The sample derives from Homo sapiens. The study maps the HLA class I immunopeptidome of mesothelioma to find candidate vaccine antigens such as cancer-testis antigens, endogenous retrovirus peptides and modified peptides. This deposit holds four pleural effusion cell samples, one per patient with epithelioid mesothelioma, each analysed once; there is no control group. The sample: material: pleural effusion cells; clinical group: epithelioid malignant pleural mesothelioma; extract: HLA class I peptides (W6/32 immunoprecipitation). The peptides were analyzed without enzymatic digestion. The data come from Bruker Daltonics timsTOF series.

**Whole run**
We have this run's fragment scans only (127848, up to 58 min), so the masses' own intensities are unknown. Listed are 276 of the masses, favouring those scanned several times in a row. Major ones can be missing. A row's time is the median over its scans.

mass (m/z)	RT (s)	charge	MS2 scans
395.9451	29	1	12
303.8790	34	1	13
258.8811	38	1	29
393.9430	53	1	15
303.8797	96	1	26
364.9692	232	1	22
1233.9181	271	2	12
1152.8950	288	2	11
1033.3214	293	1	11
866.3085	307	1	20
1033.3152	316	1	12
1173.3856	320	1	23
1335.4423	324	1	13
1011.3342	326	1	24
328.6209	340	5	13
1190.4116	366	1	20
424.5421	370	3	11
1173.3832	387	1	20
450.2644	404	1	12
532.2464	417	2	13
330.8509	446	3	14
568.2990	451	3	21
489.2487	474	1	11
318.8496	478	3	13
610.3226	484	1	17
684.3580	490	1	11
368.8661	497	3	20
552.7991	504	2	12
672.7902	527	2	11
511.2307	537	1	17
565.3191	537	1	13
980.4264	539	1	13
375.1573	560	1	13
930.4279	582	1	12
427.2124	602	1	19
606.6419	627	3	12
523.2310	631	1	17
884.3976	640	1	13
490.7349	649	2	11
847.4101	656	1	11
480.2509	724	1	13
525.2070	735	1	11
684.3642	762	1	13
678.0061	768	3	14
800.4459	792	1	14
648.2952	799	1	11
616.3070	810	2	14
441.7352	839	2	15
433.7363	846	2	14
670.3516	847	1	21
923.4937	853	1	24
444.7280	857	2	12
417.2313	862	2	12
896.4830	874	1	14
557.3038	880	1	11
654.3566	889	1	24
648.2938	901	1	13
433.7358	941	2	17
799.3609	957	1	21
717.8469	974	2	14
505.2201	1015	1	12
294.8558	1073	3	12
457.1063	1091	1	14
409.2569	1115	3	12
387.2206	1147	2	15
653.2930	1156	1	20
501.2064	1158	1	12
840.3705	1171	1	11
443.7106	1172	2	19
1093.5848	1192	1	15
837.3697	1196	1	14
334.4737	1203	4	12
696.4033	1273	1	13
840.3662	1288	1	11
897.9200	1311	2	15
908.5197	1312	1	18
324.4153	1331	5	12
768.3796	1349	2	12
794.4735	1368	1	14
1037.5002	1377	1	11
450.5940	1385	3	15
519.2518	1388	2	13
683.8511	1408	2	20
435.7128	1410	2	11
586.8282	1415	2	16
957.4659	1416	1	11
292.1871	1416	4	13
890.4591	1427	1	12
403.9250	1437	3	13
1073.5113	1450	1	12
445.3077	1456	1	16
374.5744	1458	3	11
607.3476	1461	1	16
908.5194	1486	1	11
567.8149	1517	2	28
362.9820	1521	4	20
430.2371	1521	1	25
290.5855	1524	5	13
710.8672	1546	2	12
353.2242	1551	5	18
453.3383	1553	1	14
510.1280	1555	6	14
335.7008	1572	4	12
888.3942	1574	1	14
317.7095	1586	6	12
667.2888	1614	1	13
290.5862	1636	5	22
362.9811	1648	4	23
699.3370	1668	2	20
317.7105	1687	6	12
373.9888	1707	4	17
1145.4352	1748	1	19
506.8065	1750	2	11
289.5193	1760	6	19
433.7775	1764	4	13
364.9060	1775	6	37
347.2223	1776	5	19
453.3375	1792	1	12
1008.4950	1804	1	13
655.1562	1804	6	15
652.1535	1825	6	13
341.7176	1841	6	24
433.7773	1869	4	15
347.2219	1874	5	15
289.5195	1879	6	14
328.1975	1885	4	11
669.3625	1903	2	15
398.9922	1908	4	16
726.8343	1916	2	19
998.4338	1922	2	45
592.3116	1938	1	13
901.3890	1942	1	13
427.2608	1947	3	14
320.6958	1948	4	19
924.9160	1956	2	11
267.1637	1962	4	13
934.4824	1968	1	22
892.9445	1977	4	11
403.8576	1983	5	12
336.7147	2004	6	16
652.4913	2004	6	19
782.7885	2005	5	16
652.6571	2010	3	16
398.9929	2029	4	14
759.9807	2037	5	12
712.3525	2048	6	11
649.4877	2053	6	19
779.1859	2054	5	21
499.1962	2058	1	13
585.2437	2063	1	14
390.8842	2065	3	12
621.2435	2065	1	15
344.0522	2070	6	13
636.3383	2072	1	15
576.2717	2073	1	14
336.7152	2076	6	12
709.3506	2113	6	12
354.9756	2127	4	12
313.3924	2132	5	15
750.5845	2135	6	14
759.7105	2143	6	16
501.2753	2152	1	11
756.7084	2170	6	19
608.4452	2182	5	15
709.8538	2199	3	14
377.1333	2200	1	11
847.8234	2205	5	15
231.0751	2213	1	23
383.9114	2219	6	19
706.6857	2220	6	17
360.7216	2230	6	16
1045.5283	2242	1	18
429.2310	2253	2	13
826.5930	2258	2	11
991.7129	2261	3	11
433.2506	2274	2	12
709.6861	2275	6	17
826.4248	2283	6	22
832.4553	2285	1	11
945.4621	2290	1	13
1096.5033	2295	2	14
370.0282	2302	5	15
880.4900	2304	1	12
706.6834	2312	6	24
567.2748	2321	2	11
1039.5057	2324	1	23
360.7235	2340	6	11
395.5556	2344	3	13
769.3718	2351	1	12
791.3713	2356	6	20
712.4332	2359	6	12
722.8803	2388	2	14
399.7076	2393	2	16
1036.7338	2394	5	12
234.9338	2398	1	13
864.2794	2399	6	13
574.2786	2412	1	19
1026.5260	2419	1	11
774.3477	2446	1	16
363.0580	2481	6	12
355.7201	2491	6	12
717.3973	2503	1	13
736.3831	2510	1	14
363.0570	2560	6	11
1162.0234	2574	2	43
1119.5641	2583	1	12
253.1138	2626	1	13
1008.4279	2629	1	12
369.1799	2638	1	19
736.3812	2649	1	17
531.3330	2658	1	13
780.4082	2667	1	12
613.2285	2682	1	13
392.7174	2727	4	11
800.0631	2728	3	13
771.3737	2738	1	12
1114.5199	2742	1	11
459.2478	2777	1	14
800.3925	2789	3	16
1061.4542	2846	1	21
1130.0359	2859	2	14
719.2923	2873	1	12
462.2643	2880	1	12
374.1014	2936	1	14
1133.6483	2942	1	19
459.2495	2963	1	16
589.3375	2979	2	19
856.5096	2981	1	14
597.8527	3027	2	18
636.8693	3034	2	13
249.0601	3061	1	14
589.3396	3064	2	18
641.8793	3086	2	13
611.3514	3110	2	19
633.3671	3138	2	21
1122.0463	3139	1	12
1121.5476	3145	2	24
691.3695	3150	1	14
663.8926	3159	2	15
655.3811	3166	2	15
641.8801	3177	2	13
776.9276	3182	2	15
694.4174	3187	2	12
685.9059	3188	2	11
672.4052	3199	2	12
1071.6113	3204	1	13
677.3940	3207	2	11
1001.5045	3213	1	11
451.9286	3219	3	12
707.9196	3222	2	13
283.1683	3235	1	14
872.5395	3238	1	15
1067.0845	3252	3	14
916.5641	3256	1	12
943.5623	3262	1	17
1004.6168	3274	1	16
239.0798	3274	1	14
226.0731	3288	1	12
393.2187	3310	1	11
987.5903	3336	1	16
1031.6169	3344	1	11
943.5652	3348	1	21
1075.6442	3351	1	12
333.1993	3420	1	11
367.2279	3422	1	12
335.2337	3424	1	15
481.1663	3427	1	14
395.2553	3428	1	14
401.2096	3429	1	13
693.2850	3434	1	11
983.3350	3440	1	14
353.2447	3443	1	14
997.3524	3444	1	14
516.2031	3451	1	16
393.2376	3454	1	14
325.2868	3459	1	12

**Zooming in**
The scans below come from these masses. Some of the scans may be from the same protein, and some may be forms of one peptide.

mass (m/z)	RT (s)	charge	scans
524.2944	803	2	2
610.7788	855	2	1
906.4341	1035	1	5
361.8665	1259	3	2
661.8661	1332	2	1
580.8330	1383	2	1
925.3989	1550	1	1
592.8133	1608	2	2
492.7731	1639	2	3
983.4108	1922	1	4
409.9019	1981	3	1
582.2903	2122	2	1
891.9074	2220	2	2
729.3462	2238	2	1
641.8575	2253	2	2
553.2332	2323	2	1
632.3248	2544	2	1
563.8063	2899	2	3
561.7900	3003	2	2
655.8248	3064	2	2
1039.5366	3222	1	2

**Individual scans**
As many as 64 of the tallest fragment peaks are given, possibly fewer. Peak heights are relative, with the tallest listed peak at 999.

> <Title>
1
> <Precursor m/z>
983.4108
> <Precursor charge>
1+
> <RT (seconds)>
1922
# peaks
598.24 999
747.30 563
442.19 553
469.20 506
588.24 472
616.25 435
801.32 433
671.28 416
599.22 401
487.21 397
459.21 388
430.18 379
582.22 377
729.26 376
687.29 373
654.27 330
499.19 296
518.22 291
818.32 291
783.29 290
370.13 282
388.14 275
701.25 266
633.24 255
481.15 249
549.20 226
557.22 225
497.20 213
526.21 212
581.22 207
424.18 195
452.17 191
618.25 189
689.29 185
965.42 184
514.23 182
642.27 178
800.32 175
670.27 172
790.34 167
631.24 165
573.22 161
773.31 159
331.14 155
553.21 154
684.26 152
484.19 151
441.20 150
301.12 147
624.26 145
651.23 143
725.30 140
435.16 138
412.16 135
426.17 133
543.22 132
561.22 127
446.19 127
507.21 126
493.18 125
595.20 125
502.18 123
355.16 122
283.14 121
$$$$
Fragment matches:
  301.12 b_3
  370.13 b_4-H2O
  388.14 b_4
  430.18 int ENSV
  469.20 b_5-H2O
  487.21 b_5
  497.20 y_4
  598.24 b_6-H2O
  599.22 b_6-NH3
  616.25 b_6
  729.26 b_7-H2O
  747.30 b_7
  790.34 a_8
  800.32 b_8-H2O
  801.32 b_8-NH3
  818.32 b_8
  965.42 precursor-H2O
Possible sequences:
  GENSVEMAF (confidence 99%)

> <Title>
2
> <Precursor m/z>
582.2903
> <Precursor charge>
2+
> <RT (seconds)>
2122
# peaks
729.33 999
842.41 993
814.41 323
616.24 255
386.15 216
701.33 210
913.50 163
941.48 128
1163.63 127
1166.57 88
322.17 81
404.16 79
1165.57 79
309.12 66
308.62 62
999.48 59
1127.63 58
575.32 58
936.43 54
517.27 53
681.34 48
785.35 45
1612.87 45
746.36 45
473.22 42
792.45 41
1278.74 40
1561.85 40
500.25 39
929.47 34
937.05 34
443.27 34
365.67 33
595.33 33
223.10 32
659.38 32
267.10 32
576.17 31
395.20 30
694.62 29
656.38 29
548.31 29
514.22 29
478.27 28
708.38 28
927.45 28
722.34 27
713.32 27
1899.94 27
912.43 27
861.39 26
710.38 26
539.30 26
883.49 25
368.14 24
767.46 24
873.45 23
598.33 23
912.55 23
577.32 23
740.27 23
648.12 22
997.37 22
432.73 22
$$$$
Fragment matches:
  223.10 y_2
  267.10 b_2
  308.62 b_5^2
  322.17 y_3
  386.15 b_3-H2O
  404.16 b_3
  595.33 int PDLIVG
  616.24 b_5
  701.33 a_6
  729.33 b_6
  814.41 a_7
  842.41 b_7
  941.48 b_8
Possible sequences:
  HEHPDLIVGF (confidence 99%)

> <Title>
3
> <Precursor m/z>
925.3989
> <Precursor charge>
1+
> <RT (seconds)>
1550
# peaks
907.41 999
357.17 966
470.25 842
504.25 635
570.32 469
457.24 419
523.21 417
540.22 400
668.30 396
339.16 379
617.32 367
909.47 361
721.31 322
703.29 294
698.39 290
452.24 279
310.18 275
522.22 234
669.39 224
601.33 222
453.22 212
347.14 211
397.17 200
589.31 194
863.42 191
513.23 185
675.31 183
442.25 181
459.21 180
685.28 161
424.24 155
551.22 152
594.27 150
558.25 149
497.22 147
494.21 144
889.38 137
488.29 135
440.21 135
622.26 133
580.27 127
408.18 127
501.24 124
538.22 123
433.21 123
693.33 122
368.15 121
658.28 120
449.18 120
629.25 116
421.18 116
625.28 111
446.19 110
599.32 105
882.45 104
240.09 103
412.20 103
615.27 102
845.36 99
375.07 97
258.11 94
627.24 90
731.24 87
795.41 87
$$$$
Fragment matches:
  258.11 b_2
  357.17 b_3
  368.15 y_2
  397.17 b_4-NH3
  551.22 y_5-H2O
  558.25 b_6
  668.30 y_6
  703.29 b_7-H2O
  721.31 b_7
Possible sequences:
  QEVGGSYW (confidence 98%)

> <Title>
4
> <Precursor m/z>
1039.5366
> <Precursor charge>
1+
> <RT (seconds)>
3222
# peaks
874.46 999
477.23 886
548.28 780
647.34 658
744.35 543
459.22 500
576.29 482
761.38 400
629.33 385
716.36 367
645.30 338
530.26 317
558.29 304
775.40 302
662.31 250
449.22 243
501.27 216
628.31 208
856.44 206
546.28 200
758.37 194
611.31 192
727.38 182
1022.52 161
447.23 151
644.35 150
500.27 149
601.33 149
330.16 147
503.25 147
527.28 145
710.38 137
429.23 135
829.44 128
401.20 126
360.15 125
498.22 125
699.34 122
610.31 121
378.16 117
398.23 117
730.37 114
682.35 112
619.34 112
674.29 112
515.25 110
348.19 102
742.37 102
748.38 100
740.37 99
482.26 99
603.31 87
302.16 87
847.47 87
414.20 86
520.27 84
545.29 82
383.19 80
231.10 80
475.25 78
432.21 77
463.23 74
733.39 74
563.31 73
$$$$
Fragment matches:
  330.16 int TEV
  348.19 b_3
  360.15 int FTE-H2O
  378.16 int FTE
  398.23 int VANL
  401.20 int TEVA
  414.20 int EVAN
  459.22 b_4-H2O
  477.23 b_4
  546.28 y_5-NH3
  558.29 b_5-H2O
  563.31 y_5
  576.29 b_5
  619.34 a_6
  629.33 b_6-H2O
  647.34 b_6
  733.39 a_7
  744.35 b_7-NH3
  761.38 b_7
  775.40 y_7-H2O
  856.44 b_8-H2O
  874.46 b_8
  1022.52 precursor-NH3
Possible sequences:
  VFTEVANLF (confidence 99%)

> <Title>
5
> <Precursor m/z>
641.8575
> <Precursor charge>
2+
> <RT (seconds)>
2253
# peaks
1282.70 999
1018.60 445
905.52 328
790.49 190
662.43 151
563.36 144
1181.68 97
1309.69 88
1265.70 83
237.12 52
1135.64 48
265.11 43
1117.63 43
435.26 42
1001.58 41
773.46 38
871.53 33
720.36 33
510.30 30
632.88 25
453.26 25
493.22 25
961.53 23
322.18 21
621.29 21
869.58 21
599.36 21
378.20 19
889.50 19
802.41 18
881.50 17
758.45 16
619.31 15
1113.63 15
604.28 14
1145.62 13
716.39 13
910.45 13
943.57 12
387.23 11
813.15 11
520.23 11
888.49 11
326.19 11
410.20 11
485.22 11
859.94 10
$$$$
Fragment matches:
  237.12 a_2
  265.11 b_2
  322.18 y_2
  378.20 b_3
  387.23 y_6-NH3^2
  435.26 y_3
  453.26 y_7^2
  493.22 b_4
  520.23 int YLDQ
  563.36 y_4
  621.29 b_5
  662.43 y_5
  720.36 b_6
  773.46 y_6-NH3
  790.49 y_6
  888.49 y_7-NH3
  905.52 y_7
  961.53 b_8
  1001.58 y_8-NH3
  1018.60 y_8
  1117.63 b_9
  1181.68 y_9
  1282.70 precursor
Possible sequences:
  TYLDQVKIRF (confidence 99%)

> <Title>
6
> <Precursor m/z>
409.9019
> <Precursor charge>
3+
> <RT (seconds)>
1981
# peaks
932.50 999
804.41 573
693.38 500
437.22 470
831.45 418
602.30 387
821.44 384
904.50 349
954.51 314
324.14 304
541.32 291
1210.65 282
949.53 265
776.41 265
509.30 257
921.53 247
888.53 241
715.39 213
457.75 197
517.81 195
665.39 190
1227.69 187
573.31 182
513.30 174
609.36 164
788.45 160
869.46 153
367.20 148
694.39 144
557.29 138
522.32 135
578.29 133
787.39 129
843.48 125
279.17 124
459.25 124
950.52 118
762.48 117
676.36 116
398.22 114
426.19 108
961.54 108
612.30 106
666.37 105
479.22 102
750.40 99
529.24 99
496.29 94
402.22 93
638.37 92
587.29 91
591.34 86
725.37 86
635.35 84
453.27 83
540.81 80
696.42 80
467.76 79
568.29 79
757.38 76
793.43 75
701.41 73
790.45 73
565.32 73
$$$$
Fragment matches:
  279.17 y_2
  367.20 b_3-H2O
  398.22 b_6-NH3^2
  437.22 int LWH
  496.29 b_4-NH3
  513.30 b_4
  565.32 int KLWH
  602.30 y_4
  609.36 b_5-NH3
  715.39 y_5
  843.48 y_6
  921.53 a_7
  932.50 b_7-NH3
  949.53 b_7
  950.52 b_7 M+1
  954.51 y_7-NH3
  1227.69 precursor
Possible sequences:
  KQQKLWHLF (confidence 99%)

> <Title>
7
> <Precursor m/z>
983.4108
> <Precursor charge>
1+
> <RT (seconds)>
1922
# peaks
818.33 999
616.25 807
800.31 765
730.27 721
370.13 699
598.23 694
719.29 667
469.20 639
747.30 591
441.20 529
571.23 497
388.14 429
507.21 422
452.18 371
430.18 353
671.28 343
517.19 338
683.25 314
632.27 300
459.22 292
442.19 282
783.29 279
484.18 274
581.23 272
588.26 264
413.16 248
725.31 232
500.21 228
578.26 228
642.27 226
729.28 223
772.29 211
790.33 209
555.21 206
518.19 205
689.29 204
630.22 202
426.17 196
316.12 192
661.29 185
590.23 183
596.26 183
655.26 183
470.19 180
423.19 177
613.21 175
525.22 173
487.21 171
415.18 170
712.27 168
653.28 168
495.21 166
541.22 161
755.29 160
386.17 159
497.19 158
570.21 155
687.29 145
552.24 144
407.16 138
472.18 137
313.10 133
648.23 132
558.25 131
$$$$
The same precursor as scan 1 and at about the same time. The peaks in common include that scan's b_4, b_5, b_6, b_7 and b_8.
Fragment matches:
  370.13 b_4-H2O
  388.14 b_4
  459.22 a_5
  469.20 b_5-H2O
  470.19 b_5-NH3
  487.21 b_5
  578.26 y_5-H2O
  588.26 a_6
  596.26 y_5
  598.23 b_6-H2O
  616.25 b_6
  719.29 a_7
  729.28 b_7-H2O
  730.27 b_7-NH3
  747.30 b_7
  790.33 a_8
  800.31 b_8-H2O
  818.33 b_8
Possible sequences:
  GENSVEMAF (confidence 99%)

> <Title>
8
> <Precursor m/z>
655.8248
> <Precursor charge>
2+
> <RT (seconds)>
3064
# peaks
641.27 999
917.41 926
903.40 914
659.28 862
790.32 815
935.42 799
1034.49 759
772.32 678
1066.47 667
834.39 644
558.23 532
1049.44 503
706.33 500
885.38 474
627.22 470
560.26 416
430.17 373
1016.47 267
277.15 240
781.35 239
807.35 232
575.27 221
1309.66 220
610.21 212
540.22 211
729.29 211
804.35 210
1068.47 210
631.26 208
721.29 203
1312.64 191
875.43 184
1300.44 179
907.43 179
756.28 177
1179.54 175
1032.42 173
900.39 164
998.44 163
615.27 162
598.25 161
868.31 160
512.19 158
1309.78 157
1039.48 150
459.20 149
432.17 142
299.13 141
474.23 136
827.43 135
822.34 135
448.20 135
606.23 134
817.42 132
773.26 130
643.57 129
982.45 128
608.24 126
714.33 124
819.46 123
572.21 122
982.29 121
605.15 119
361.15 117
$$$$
Fragment matches:
  277.15 b_2
  299.13 int PSN
  361.15 int MQT
  430.17 int PSNM
  474.23 int QTML
  558.23 b_5-NH3
  575.27 b_5
  659.28 int PSNMQT
  706.33 b_6
  834.39 b_7
  907.43 a_8
  917.41 b_8-H2O
  935.42 b_8
  1016.47 y_9-H2O
  1034.49 y_9
  1049.44 b_9-NH3
  1066.47 b_9
  1179.54 b_10
Possible sequences:
  IYPSNMQTMLL (confidence 99%)

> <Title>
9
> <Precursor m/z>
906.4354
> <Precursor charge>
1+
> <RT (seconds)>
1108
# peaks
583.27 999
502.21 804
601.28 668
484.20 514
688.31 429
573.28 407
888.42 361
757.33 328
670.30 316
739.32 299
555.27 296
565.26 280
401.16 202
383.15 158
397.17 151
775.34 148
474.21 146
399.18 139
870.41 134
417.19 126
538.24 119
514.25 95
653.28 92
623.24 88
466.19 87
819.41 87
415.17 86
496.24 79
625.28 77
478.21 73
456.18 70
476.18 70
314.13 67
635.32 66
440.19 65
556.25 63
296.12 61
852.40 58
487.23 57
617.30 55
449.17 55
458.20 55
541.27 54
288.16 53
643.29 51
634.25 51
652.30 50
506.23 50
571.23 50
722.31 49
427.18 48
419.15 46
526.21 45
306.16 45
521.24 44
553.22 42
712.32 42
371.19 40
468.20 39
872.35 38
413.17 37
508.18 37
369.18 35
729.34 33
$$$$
Fragment matches:
  288.16 y_3-H2O
  296.12 int PSE-H2O
  306.16 y_3
  314.13 int PSE
  383.15 b_4-H2O
  401.16 b_4
  415.17 int PSET
  417.19 int SETV
  474.21 a_5
  484.20 b_5-H2O
  502.21 b_5
  514.25 int PSETV
  573.28 a_6
  583.27 b_6-H2O
  601.28 b_6
  635.32 y_6
  670.30 b_7-H2O
  688.31 b_7
  757.33 b_8-H2O
  775.34 b_8
  819.41 y_8
  888.42 precursor-H2O
Possible sequences:
  SPSETVSSL (confidence 99%)

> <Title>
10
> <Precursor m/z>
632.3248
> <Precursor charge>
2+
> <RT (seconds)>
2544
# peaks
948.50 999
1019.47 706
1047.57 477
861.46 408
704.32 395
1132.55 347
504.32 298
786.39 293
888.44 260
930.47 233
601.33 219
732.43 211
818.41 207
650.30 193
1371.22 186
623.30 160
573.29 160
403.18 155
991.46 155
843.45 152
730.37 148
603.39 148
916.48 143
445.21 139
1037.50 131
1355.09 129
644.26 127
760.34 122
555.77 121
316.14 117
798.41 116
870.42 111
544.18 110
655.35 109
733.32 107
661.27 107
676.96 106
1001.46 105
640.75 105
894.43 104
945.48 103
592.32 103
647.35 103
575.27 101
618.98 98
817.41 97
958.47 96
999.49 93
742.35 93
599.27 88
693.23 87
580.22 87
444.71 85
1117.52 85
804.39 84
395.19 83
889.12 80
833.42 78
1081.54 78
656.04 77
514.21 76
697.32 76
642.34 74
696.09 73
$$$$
Fragment matches:
  316.14 b_3
  403.18 b_4
  444.71 b_8^2
  504.32 y_4
  514.21 b_5-H2O
  603.39 y_5
  661.27 b_6
  732.43 y_6
  760.34 b_7
  843.45 y_7-H2O
  861.46 y_7
  870.42 b_8-H2O
  888.44 b_8
  930.47 y_8-H2O
  948.50 y_8
  991.46 a_9
  1001.46 b_9-H2O
  1019.47 b_9
  1047.57 y_9
  1132.55 b_10
Possible sequences:
  SEVSEEVKMLI (confidence 99%)

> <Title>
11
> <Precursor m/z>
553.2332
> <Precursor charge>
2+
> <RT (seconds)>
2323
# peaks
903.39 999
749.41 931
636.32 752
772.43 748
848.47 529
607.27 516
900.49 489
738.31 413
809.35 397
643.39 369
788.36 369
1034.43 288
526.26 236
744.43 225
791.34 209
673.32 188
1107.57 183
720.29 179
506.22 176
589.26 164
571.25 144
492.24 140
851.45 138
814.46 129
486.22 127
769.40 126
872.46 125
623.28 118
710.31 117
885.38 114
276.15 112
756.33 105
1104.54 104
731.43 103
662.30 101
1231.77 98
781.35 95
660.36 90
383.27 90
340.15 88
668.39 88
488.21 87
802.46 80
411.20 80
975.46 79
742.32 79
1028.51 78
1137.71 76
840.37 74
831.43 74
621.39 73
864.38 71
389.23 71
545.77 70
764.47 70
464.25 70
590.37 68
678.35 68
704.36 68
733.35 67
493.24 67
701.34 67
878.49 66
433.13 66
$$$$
Fragment matches:
  433.13 b_4
  492.24 int DFKT
  506.22 int DDFK
  526.26 y_4
  673.32 y_5
  781.35 a_7
  788.36 y_6
  791.34 b_7-H2O
  809.35 b_7
  885.38 y_7-H2O
  903.39 y_7
  1034.43 y_8
Possible sequences:
  AMDDFKTMF (confidence 99%)

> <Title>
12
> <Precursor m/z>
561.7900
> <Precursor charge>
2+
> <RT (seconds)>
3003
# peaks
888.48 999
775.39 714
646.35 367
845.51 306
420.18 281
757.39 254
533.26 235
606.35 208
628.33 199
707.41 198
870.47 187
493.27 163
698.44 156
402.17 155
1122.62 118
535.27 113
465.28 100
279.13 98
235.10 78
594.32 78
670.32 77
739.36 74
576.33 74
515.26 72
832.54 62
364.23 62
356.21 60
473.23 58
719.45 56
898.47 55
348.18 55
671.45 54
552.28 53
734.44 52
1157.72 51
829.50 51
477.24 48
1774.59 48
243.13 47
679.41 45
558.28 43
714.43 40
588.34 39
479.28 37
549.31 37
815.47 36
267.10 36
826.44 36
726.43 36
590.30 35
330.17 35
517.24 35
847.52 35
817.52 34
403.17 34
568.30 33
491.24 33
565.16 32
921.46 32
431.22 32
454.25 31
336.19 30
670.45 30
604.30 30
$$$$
Fragment matches:
  235.10 b_2
  243.13 int LE
  330.17 b_3-H2O
  348.18 b_3
  356.21 int LEI
  364.23 int ILH
  402.17 y_3-H2O
  403.17 y_3-H2O M+1
  420.18 y_3
  465.28 int ILHT
  477.24 b_4
  493.27 int EILH
  515.26 y_4-H2O
  533.26 y_4
  590.30 b_5
  628.33 y_5-H2O
  646.35 y_5
  757.39 y_6-H2O
  775.39 y_6
  870.47 y_7-H2O
  888.48 y_7
Possible sequences:
  SFLEILHTY (confidence 95%)

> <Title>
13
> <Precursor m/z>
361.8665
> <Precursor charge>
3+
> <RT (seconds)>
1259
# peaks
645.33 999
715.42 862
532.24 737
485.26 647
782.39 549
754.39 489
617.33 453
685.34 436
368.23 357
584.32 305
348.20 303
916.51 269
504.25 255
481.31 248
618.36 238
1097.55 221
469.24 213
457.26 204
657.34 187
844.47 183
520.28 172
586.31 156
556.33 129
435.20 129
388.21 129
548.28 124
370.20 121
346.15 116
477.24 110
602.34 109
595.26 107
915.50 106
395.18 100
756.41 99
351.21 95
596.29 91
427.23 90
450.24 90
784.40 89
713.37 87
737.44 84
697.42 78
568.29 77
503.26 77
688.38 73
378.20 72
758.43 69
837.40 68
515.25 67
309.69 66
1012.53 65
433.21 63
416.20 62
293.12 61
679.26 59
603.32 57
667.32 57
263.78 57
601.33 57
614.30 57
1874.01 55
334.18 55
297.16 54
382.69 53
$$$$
Fragment matches:
  309.69 y_5^2
  368.23 y_3
  481.31 y_4
  618.36 y_5
  715.42 y_6
  844.47 y_7
  915.50 y_8
  1012.53 y_9
Possible sequences:
  APAEPHIHVL (confidence 99%)

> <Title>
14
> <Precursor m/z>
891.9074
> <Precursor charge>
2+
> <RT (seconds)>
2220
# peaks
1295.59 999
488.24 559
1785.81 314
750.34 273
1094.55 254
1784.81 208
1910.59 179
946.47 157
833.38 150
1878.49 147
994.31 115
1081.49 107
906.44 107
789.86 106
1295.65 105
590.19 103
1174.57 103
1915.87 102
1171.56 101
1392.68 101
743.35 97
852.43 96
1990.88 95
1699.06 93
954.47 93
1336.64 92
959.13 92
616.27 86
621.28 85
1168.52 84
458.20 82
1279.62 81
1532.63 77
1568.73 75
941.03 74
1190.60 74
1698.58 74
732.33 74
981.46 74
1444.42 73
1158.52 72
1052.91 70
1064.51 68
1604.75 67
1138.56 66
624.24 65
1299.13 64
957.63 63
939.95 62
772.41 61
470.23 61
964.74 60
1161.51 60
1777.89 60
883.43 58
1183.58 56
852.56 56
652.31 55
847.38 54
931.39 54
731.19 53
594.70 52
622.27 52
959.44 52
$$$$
Fragment matches:
  470.23 y_4-H2O
  488.24 y_4
  732.33 y_13-H2O^2
  789.86 b_14^2
  833.38 b_15^2
  852.43 y_7
  931.39 b_9
  981.46 y_8
  1094.55 y_9
  1279.62 y_11
  1295.59 b_12
  1568.73 y_14
Possible sequences:
  DVSDSGQLEHVQPWSV (confidence 99%)

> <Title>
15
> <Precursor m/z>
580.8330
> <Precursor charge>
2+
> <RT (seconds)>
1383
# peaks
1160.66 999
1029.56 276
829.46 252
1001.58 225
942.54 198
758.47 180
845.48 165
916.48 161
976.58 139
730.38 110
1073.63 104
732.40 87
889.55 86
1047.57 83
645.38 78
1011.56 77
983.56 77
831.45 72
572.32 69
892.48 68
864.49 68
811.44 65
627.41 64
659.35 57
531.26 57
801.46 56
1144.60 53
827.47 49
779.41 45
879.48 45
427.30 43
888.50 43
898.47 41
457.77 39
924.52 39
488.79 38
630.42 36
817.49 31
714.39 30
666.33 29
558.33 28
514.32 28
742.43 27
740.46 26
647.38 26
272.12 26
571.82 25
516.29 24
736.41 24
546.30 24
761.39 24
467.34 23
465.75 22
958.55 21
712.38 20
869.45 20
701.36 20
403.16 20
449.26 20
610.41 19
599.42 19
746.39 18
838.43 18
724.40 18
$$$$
Fragment matches:
  272.12 b_3
  403.16 b_4
  427.30 int KKAV
  488.79 y_9^2
  531.26 b_5
  572.32 precursor-NH3^2
  659.35 b_6
  712.38 b_7-H2O
  730.38 b_7
  801.46 a_8
  811.44 b_8-H2O
  829.46 b_8
  889.55 y_8
  898.47 b_9-H2O
  916.48 b_9
  976.58 y_9
  1001.58 a_10
  1011.56 b_10-H2O
  1029.56 b_10
  1073.63 y_10
  1160.66 precursor
Possible sequences:
  SPSMKKAVSLI (confidence 99%)

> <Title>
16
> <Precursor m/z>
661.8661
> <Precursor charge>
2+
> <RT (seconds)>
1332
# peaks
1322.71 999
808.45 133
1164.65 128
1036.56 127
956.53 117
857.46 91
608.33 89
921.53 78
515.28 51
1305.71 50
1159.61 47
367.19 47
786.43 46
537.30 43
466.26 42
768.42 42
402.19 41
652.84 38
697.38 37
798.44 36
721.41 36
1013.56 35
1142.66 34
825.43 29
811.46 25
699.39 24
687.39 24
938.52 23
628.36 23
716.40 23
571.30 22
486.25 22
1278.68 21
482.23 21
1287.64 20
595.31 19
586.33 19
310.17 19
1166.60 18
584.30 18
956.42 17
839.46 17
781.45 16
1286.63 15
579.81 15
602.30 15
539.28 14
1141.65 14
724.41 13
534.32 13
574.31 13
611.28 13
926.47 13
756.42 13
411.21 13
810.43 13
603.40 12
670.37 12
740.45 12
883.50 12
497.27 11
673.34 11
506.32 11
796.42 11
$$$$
Fragment matches:
  310.17 y_2
  367.19 y_3
  402.19 b_4
  466.26 y_4
  497.27 b_5-H2O
  515.28 b_5
  537.30 y_5
  574.31 y_11-NH3^2
  584.30 b_6-H2O
  602.30 b_6
  608.33 y_6
  652.84 precursor-H2O^2
  697.38 b_7-H2O
  721.41 y_7
  768.42 b_8-H2O
  786.43 b_8
  808.45 y_8
  839.46 b_9-H2O
  857.46 b_9
  921.53 y_9
  938.52 b_10-H2O
  956.53 b_10
  1013.56 b_11
  1036.56 y_10
  1141.65 b_12
  1164.65 y_11
  1322.71 precursor
Possible sequences:
  GTKDLSIAAVGKY (confidence 99%)

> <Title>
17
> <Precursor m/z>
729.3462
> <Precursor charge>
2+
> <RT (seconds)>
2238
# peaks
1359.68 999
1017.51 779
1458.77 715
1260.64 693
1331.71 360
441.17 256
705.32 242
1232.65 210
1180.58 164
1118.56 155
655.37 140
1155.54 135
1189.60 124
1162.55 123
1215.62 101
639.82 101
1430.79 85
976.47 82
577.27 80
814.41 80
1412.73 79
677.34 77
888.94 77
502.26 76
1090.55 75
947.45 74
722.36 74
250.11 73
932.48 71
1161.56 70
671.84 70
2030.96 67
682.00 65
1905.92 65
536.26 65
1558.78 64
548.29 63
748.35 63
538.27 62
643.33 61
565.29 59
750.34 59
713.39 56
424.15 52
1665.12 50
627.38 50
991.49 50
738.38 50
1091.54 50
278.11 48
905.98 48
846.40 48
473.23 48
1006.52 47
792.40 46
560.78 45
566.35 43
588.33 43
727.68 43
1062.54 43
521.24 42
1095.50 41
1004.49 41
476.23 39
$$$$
Fragment matches:
  250.11 a_2
  278.11 b_2
  424.15 b_3-NH3
  441.17 b_3
  565.29 y_4
  792.40 y_6
  1017.51 y_8
  1162.55 y_9-H2O
  1180.58 y_9
Possible sequences:
  NYYPQNITMKW (confidence 90%)

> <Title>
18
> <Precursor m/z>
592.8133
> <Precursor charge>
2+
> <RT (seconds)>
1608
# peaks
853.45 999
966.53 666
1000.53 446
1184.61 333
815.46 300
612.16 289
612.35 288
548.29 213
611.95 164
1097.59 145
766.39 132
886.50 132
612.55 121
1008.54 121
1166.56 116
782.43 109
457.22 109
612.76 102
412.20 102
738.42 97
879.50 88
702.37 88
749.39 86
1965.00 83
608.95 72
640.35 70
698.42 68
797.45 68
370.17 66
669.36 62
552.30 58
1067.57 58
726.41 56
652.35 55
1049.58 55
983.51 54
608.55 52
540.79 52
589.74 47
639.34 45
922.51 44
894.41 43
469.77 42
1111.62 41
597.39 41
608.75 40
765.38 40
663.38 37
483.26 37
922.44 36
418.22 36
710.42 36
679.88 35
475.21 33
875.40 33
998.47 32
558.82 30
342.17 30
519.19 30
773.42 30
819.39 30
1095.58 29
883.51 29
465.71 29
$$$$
Fragment matches:
  370.17 b_4
  418.22 b_8-H2O^2
  457.22 int VDIE
  483.26 b_5
  540.79 y_10-NH3^2
  548.29 b_10^2
  639.34 b_6
  702.37 y_6
  710.42 a_7
  738.42 b_7
  797.45 y_7-H2O
  815.46 y_7
  853.45 b_8
  886.50 y_8
  966.53 b_9
  983.51 y_9-NH3
  1000.53 y_9
  1067.57 a_10
  1095.58 b_10
  1097.59 y_10
  1184.61 precursor
Possible sequences:
  SPNALRVDIEA (confidence 99%)

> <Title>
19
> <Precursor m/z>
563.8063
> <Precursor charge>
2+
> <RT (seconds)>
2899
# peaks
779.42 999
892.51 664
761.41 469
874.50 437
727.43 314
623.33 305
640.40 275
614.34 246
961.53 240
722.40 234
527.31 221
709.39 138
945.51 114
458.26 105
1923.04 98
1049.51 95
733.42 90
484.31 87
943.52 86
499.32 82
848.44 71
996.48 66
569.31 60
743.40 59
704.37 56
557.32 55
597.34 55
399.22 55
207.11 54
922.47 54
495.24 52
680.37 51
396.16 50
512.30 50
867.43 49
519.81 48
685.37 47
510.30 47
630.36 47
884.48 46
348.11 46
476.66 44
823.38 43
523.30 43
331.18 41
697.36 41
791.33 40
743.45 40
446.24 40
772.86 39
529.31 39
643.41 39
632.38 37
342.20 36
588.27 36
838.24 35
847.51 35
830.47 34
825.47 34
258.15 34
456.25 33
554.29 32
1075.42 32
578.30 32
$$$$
Fragment matches:
  258.15 int KE
  458.26 int KELS
  495.24 y_4
  623.33 y_5
  722.40 y_6
  733.42 a_7
  761.41 b_7
  779.42 y_7
  874.50 b_8
  892.51 y_8
  943.52 b_9-H2O
  961.53 b_9
Possible sequences:
  SFLGVKELSF (confidence 99%)

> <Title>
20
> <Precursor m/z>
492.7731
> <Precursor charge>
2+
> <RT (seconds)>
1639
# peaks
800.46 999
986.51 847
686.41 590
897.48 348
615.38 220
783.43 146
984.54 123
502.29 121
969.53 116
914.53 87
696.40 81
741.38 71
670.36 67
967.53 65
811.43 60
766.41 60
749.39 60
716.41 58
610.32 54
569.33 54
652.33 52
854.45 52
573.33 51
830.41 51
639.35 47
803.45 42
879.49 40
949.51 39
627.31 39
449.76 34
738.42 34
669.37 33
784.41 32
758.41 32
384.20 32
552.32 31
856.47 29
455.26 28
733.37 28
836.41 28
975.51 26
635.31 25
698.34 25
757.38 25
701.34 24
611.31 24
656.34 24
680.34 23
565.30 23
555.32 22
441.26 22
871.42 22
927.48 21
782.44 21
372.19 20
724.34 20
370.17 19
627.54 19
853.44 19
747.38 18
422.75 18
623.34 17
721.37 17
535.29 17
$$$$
Relative to scan 18, the neutral mass is about 200.08 Da lighter. Recurring here: that scan's b_4, b_6, b_7 and b_8. Shifted by that mass: scan 18's y_6 to 502.29 (y_4 here), y_7 to 615.38 (y_5 here), y_8 to 686.41 (y_6 here), y_9 to 800.46 (y_7 here).
Fragment matches:
  370.17 b_4
  455.26 int NALR
  502.29 y_4
  552.32 int PNALR
  615.38 y_5
  639.35 b_6
  686.41 y_6
  738.42 b_7
  782.44 y_7-H2O
  783.43 y_7-NH3
  800.46 y_7
  836.41 b_8-NH3
  853.44 b_8
  879.49 y_8-H2O
  984.54 precursor
Possible sequences:
  SPNALRVDI (confidence 99%)

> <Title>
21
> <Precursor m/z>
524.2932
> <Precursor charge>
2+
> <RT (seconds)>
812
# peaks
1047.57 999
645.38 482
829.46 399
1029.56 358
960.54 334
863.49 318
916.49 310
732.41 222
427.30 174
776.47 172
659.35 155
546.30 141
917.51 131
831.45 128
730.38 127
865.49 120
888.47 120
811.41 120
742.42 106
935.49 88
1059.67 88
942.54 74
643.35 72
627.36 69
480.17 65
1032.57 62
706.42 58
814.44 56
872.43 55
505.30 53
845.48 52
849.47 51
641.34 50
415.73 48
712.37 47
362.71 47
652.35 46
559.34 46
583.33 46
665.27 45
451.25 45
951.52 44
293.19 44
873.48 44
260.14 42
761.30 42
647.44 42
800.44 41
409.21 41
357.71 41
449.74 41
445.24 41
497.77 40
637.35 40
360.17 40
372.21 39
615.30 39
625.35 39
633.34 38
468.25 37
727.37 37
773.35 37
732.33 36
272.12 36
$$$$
Against scan 15, this peptide measures about 113.08 Da lighter. Recurring here: that scan's b_3, b_6, b_7, b_8 and b_9. Moved by the same mass: scan 15's y_8 to 776.47 (y_7 here), y_9 to 863.49 (y_8 here), y_10 to 960.54 (y_9 here).
Fragment matches:
  272.12 b_3
  427.30 int KKAV
  449.74 b_9-H2O^2
  641.34 b_6-H2O
  643.35 int PSMKKA
  659.35 b_6
  712.37 b_7-H2O
  730.38 b_7
  776.47 y_7
  811.41 b_8-H2O
  829.46 b_8
  845.48 y_8-H2O
  863.49 y_8
  916.49 b_9
  942.54 y_9-H2O
  960.54 y_9
  1047.57 precursor
Possible sequences:
  SPSMKKAVSL (confidence 99%)

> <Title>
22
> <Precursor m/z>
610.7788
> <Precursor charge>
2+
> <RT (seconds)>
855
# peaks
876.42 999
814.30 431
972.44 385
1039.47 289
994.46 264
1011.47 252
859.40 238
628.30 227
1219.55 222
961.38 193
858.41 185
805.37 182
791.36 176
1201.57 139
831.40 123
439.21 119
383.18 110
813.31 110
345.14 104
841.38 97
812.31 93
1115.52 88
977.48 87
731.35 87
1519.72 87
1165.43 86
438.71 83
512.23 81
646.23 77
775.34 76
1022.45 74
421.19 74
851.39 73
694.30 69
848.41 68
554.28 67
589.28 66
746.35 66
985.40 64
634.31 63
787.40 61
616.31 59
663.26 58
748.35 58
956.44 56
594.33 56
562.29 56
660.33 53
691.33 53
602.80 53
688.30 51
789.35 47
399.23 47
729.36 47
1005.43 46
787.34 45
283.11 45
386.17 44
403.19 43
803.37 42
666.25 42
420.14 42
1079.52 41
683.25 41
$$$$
Fragment matches:
  345.14 y_2
  403.19 b_7^2
  438.71 b_8^2
  634.31 b_5
  691.33 b_6
  805.37 b_7
  848.41 a_8
  876.42 b_8
  972.44 y_8
  1011.47 a_9
  1022.45 b_9-NH3
  1039.47 b_9
Possible sequences:
  TFKEQGNAYY (confidence 99%)

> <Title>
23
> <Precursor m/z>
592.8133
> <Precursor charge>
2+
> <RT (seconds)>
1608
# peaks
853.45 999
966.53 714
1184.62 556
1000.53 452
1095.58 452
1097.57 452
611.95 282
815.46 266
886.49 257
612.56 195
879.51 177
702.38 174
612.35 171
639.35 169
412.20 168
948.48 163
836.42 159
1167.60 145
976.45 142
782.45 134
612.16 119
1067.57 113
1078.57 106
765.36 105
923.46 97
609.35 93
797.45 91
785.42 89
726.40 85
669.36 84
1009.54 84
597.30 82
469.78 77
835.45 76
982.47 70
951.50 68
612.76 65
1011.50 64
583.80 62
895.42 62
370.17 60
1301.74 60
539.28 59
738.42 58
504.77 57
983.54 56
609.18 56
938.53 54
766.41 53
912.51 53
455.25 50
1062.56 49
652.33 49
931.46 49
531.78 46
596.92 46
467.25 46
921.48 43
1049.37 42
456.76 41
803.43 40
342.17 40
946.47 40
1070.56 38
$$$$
The same precursor as scan 18 and at about the same time. Shared peaks include that scan's b_8, b_9, b_10, y_6, y_7, y_8, y_9 and y_10.
Fragment matches:
  370.17 b_4
  539.28 b_10-H2O^2
  583.80 precursor-H2O^2
  639.35 b_6
  702.38 y_6
  738.42 b_7
  797.45 y_7-H2O
  815.46 y_7
  835.45 b_8-H2O
  836.42 b_8-NH3
  853.45 b_8
  886.49 y_8
  938.53 a_9
  966.53 b_9
  1000.53 y_9
  1067.57 a_10
  1095.58 b_10
  1097.57 y_10
  1184.62 precursor
Possible sequences:
  SPNALRVDIEA (confidence 99%)

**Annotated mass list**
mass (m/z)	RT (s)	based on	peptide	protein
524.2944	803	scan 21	SPSMKKAVSL	COMMD10
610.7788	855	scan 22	TFKEQGNAYY	DNAJC7
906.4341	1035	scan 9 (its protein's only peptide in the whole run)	SPSETVSSL	SHQ1 (rests on one peptide)
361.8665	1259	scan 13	APAEPHIHVL	SIGLEC1
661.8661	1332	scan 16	GTKDLSIAAVGKY	SIN3B
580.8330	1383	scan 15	SPSMKKAVSLI	COMMD10
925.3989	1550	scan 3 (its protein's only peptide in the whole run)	QEVGGSYW	HEATR1 (rests on one peptide)
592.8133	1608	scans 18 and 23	SPNALRVDIEA	SIGLEC1
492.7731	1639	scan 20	SPNALRVDI	SIGLEC1
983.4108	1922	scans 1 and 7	GENSVEMAF	SIGLEC1
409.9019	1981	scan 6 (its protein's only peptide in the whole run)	KQQKLWHLF	HAPSTR1 (rests on one peptide)
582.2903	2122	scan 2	HEHPDLIVGF	SIN3B
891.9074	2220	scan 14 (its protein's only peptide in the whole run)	DVSDSGQLEHVQPWSV	PFKP (rests on one peptide)
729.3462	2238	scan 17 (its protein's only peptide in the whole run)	NYYPQNITMKW	HFE (rests on one peptide)
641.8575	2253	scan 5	TYLDQVKIRF	SIN3B
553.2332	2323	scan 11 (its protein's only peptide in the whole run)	AMDDFKTMF	CUEDC1 (rests on one peptide)
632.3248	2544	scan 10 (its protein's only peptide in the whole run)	SEVSEEVKMLI	MAPKAPK2 (rests on one peptide)
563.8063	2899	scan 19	SFLGVKELSF	SIN3B
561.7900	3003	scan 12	SFLEILHTY	SIN3B
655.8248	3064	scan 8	IYPSNMQTMLL	NUFIP2
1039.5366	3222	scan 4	VFTEVANLF	SIN3B

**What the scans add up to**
- Scans 1, 7, 13, 18, 20 and 23: 4 peptides of Sialoadhesin (SIGLEC1, Q9BZZ2). These scans cover residues 1581-1590, 1592-1602 and 1676-1684 of its 1709 residues.
- Scans 2, 4, 5, 12, 16 and 19: 6 peptides of Paired amphipathic helix protein Sin3b (SIN3B, O75182). These scans cover residues 46-55, 91-100, 185-193, 213-221, 290-302 and 364-373 of its 1162 residues.
- Scans 15 and 21: 2 peptides of COMM domain-containing protein 10 (COMMD10, Q9Y6G5). These scans cover residues 12-22 of its 202 residues.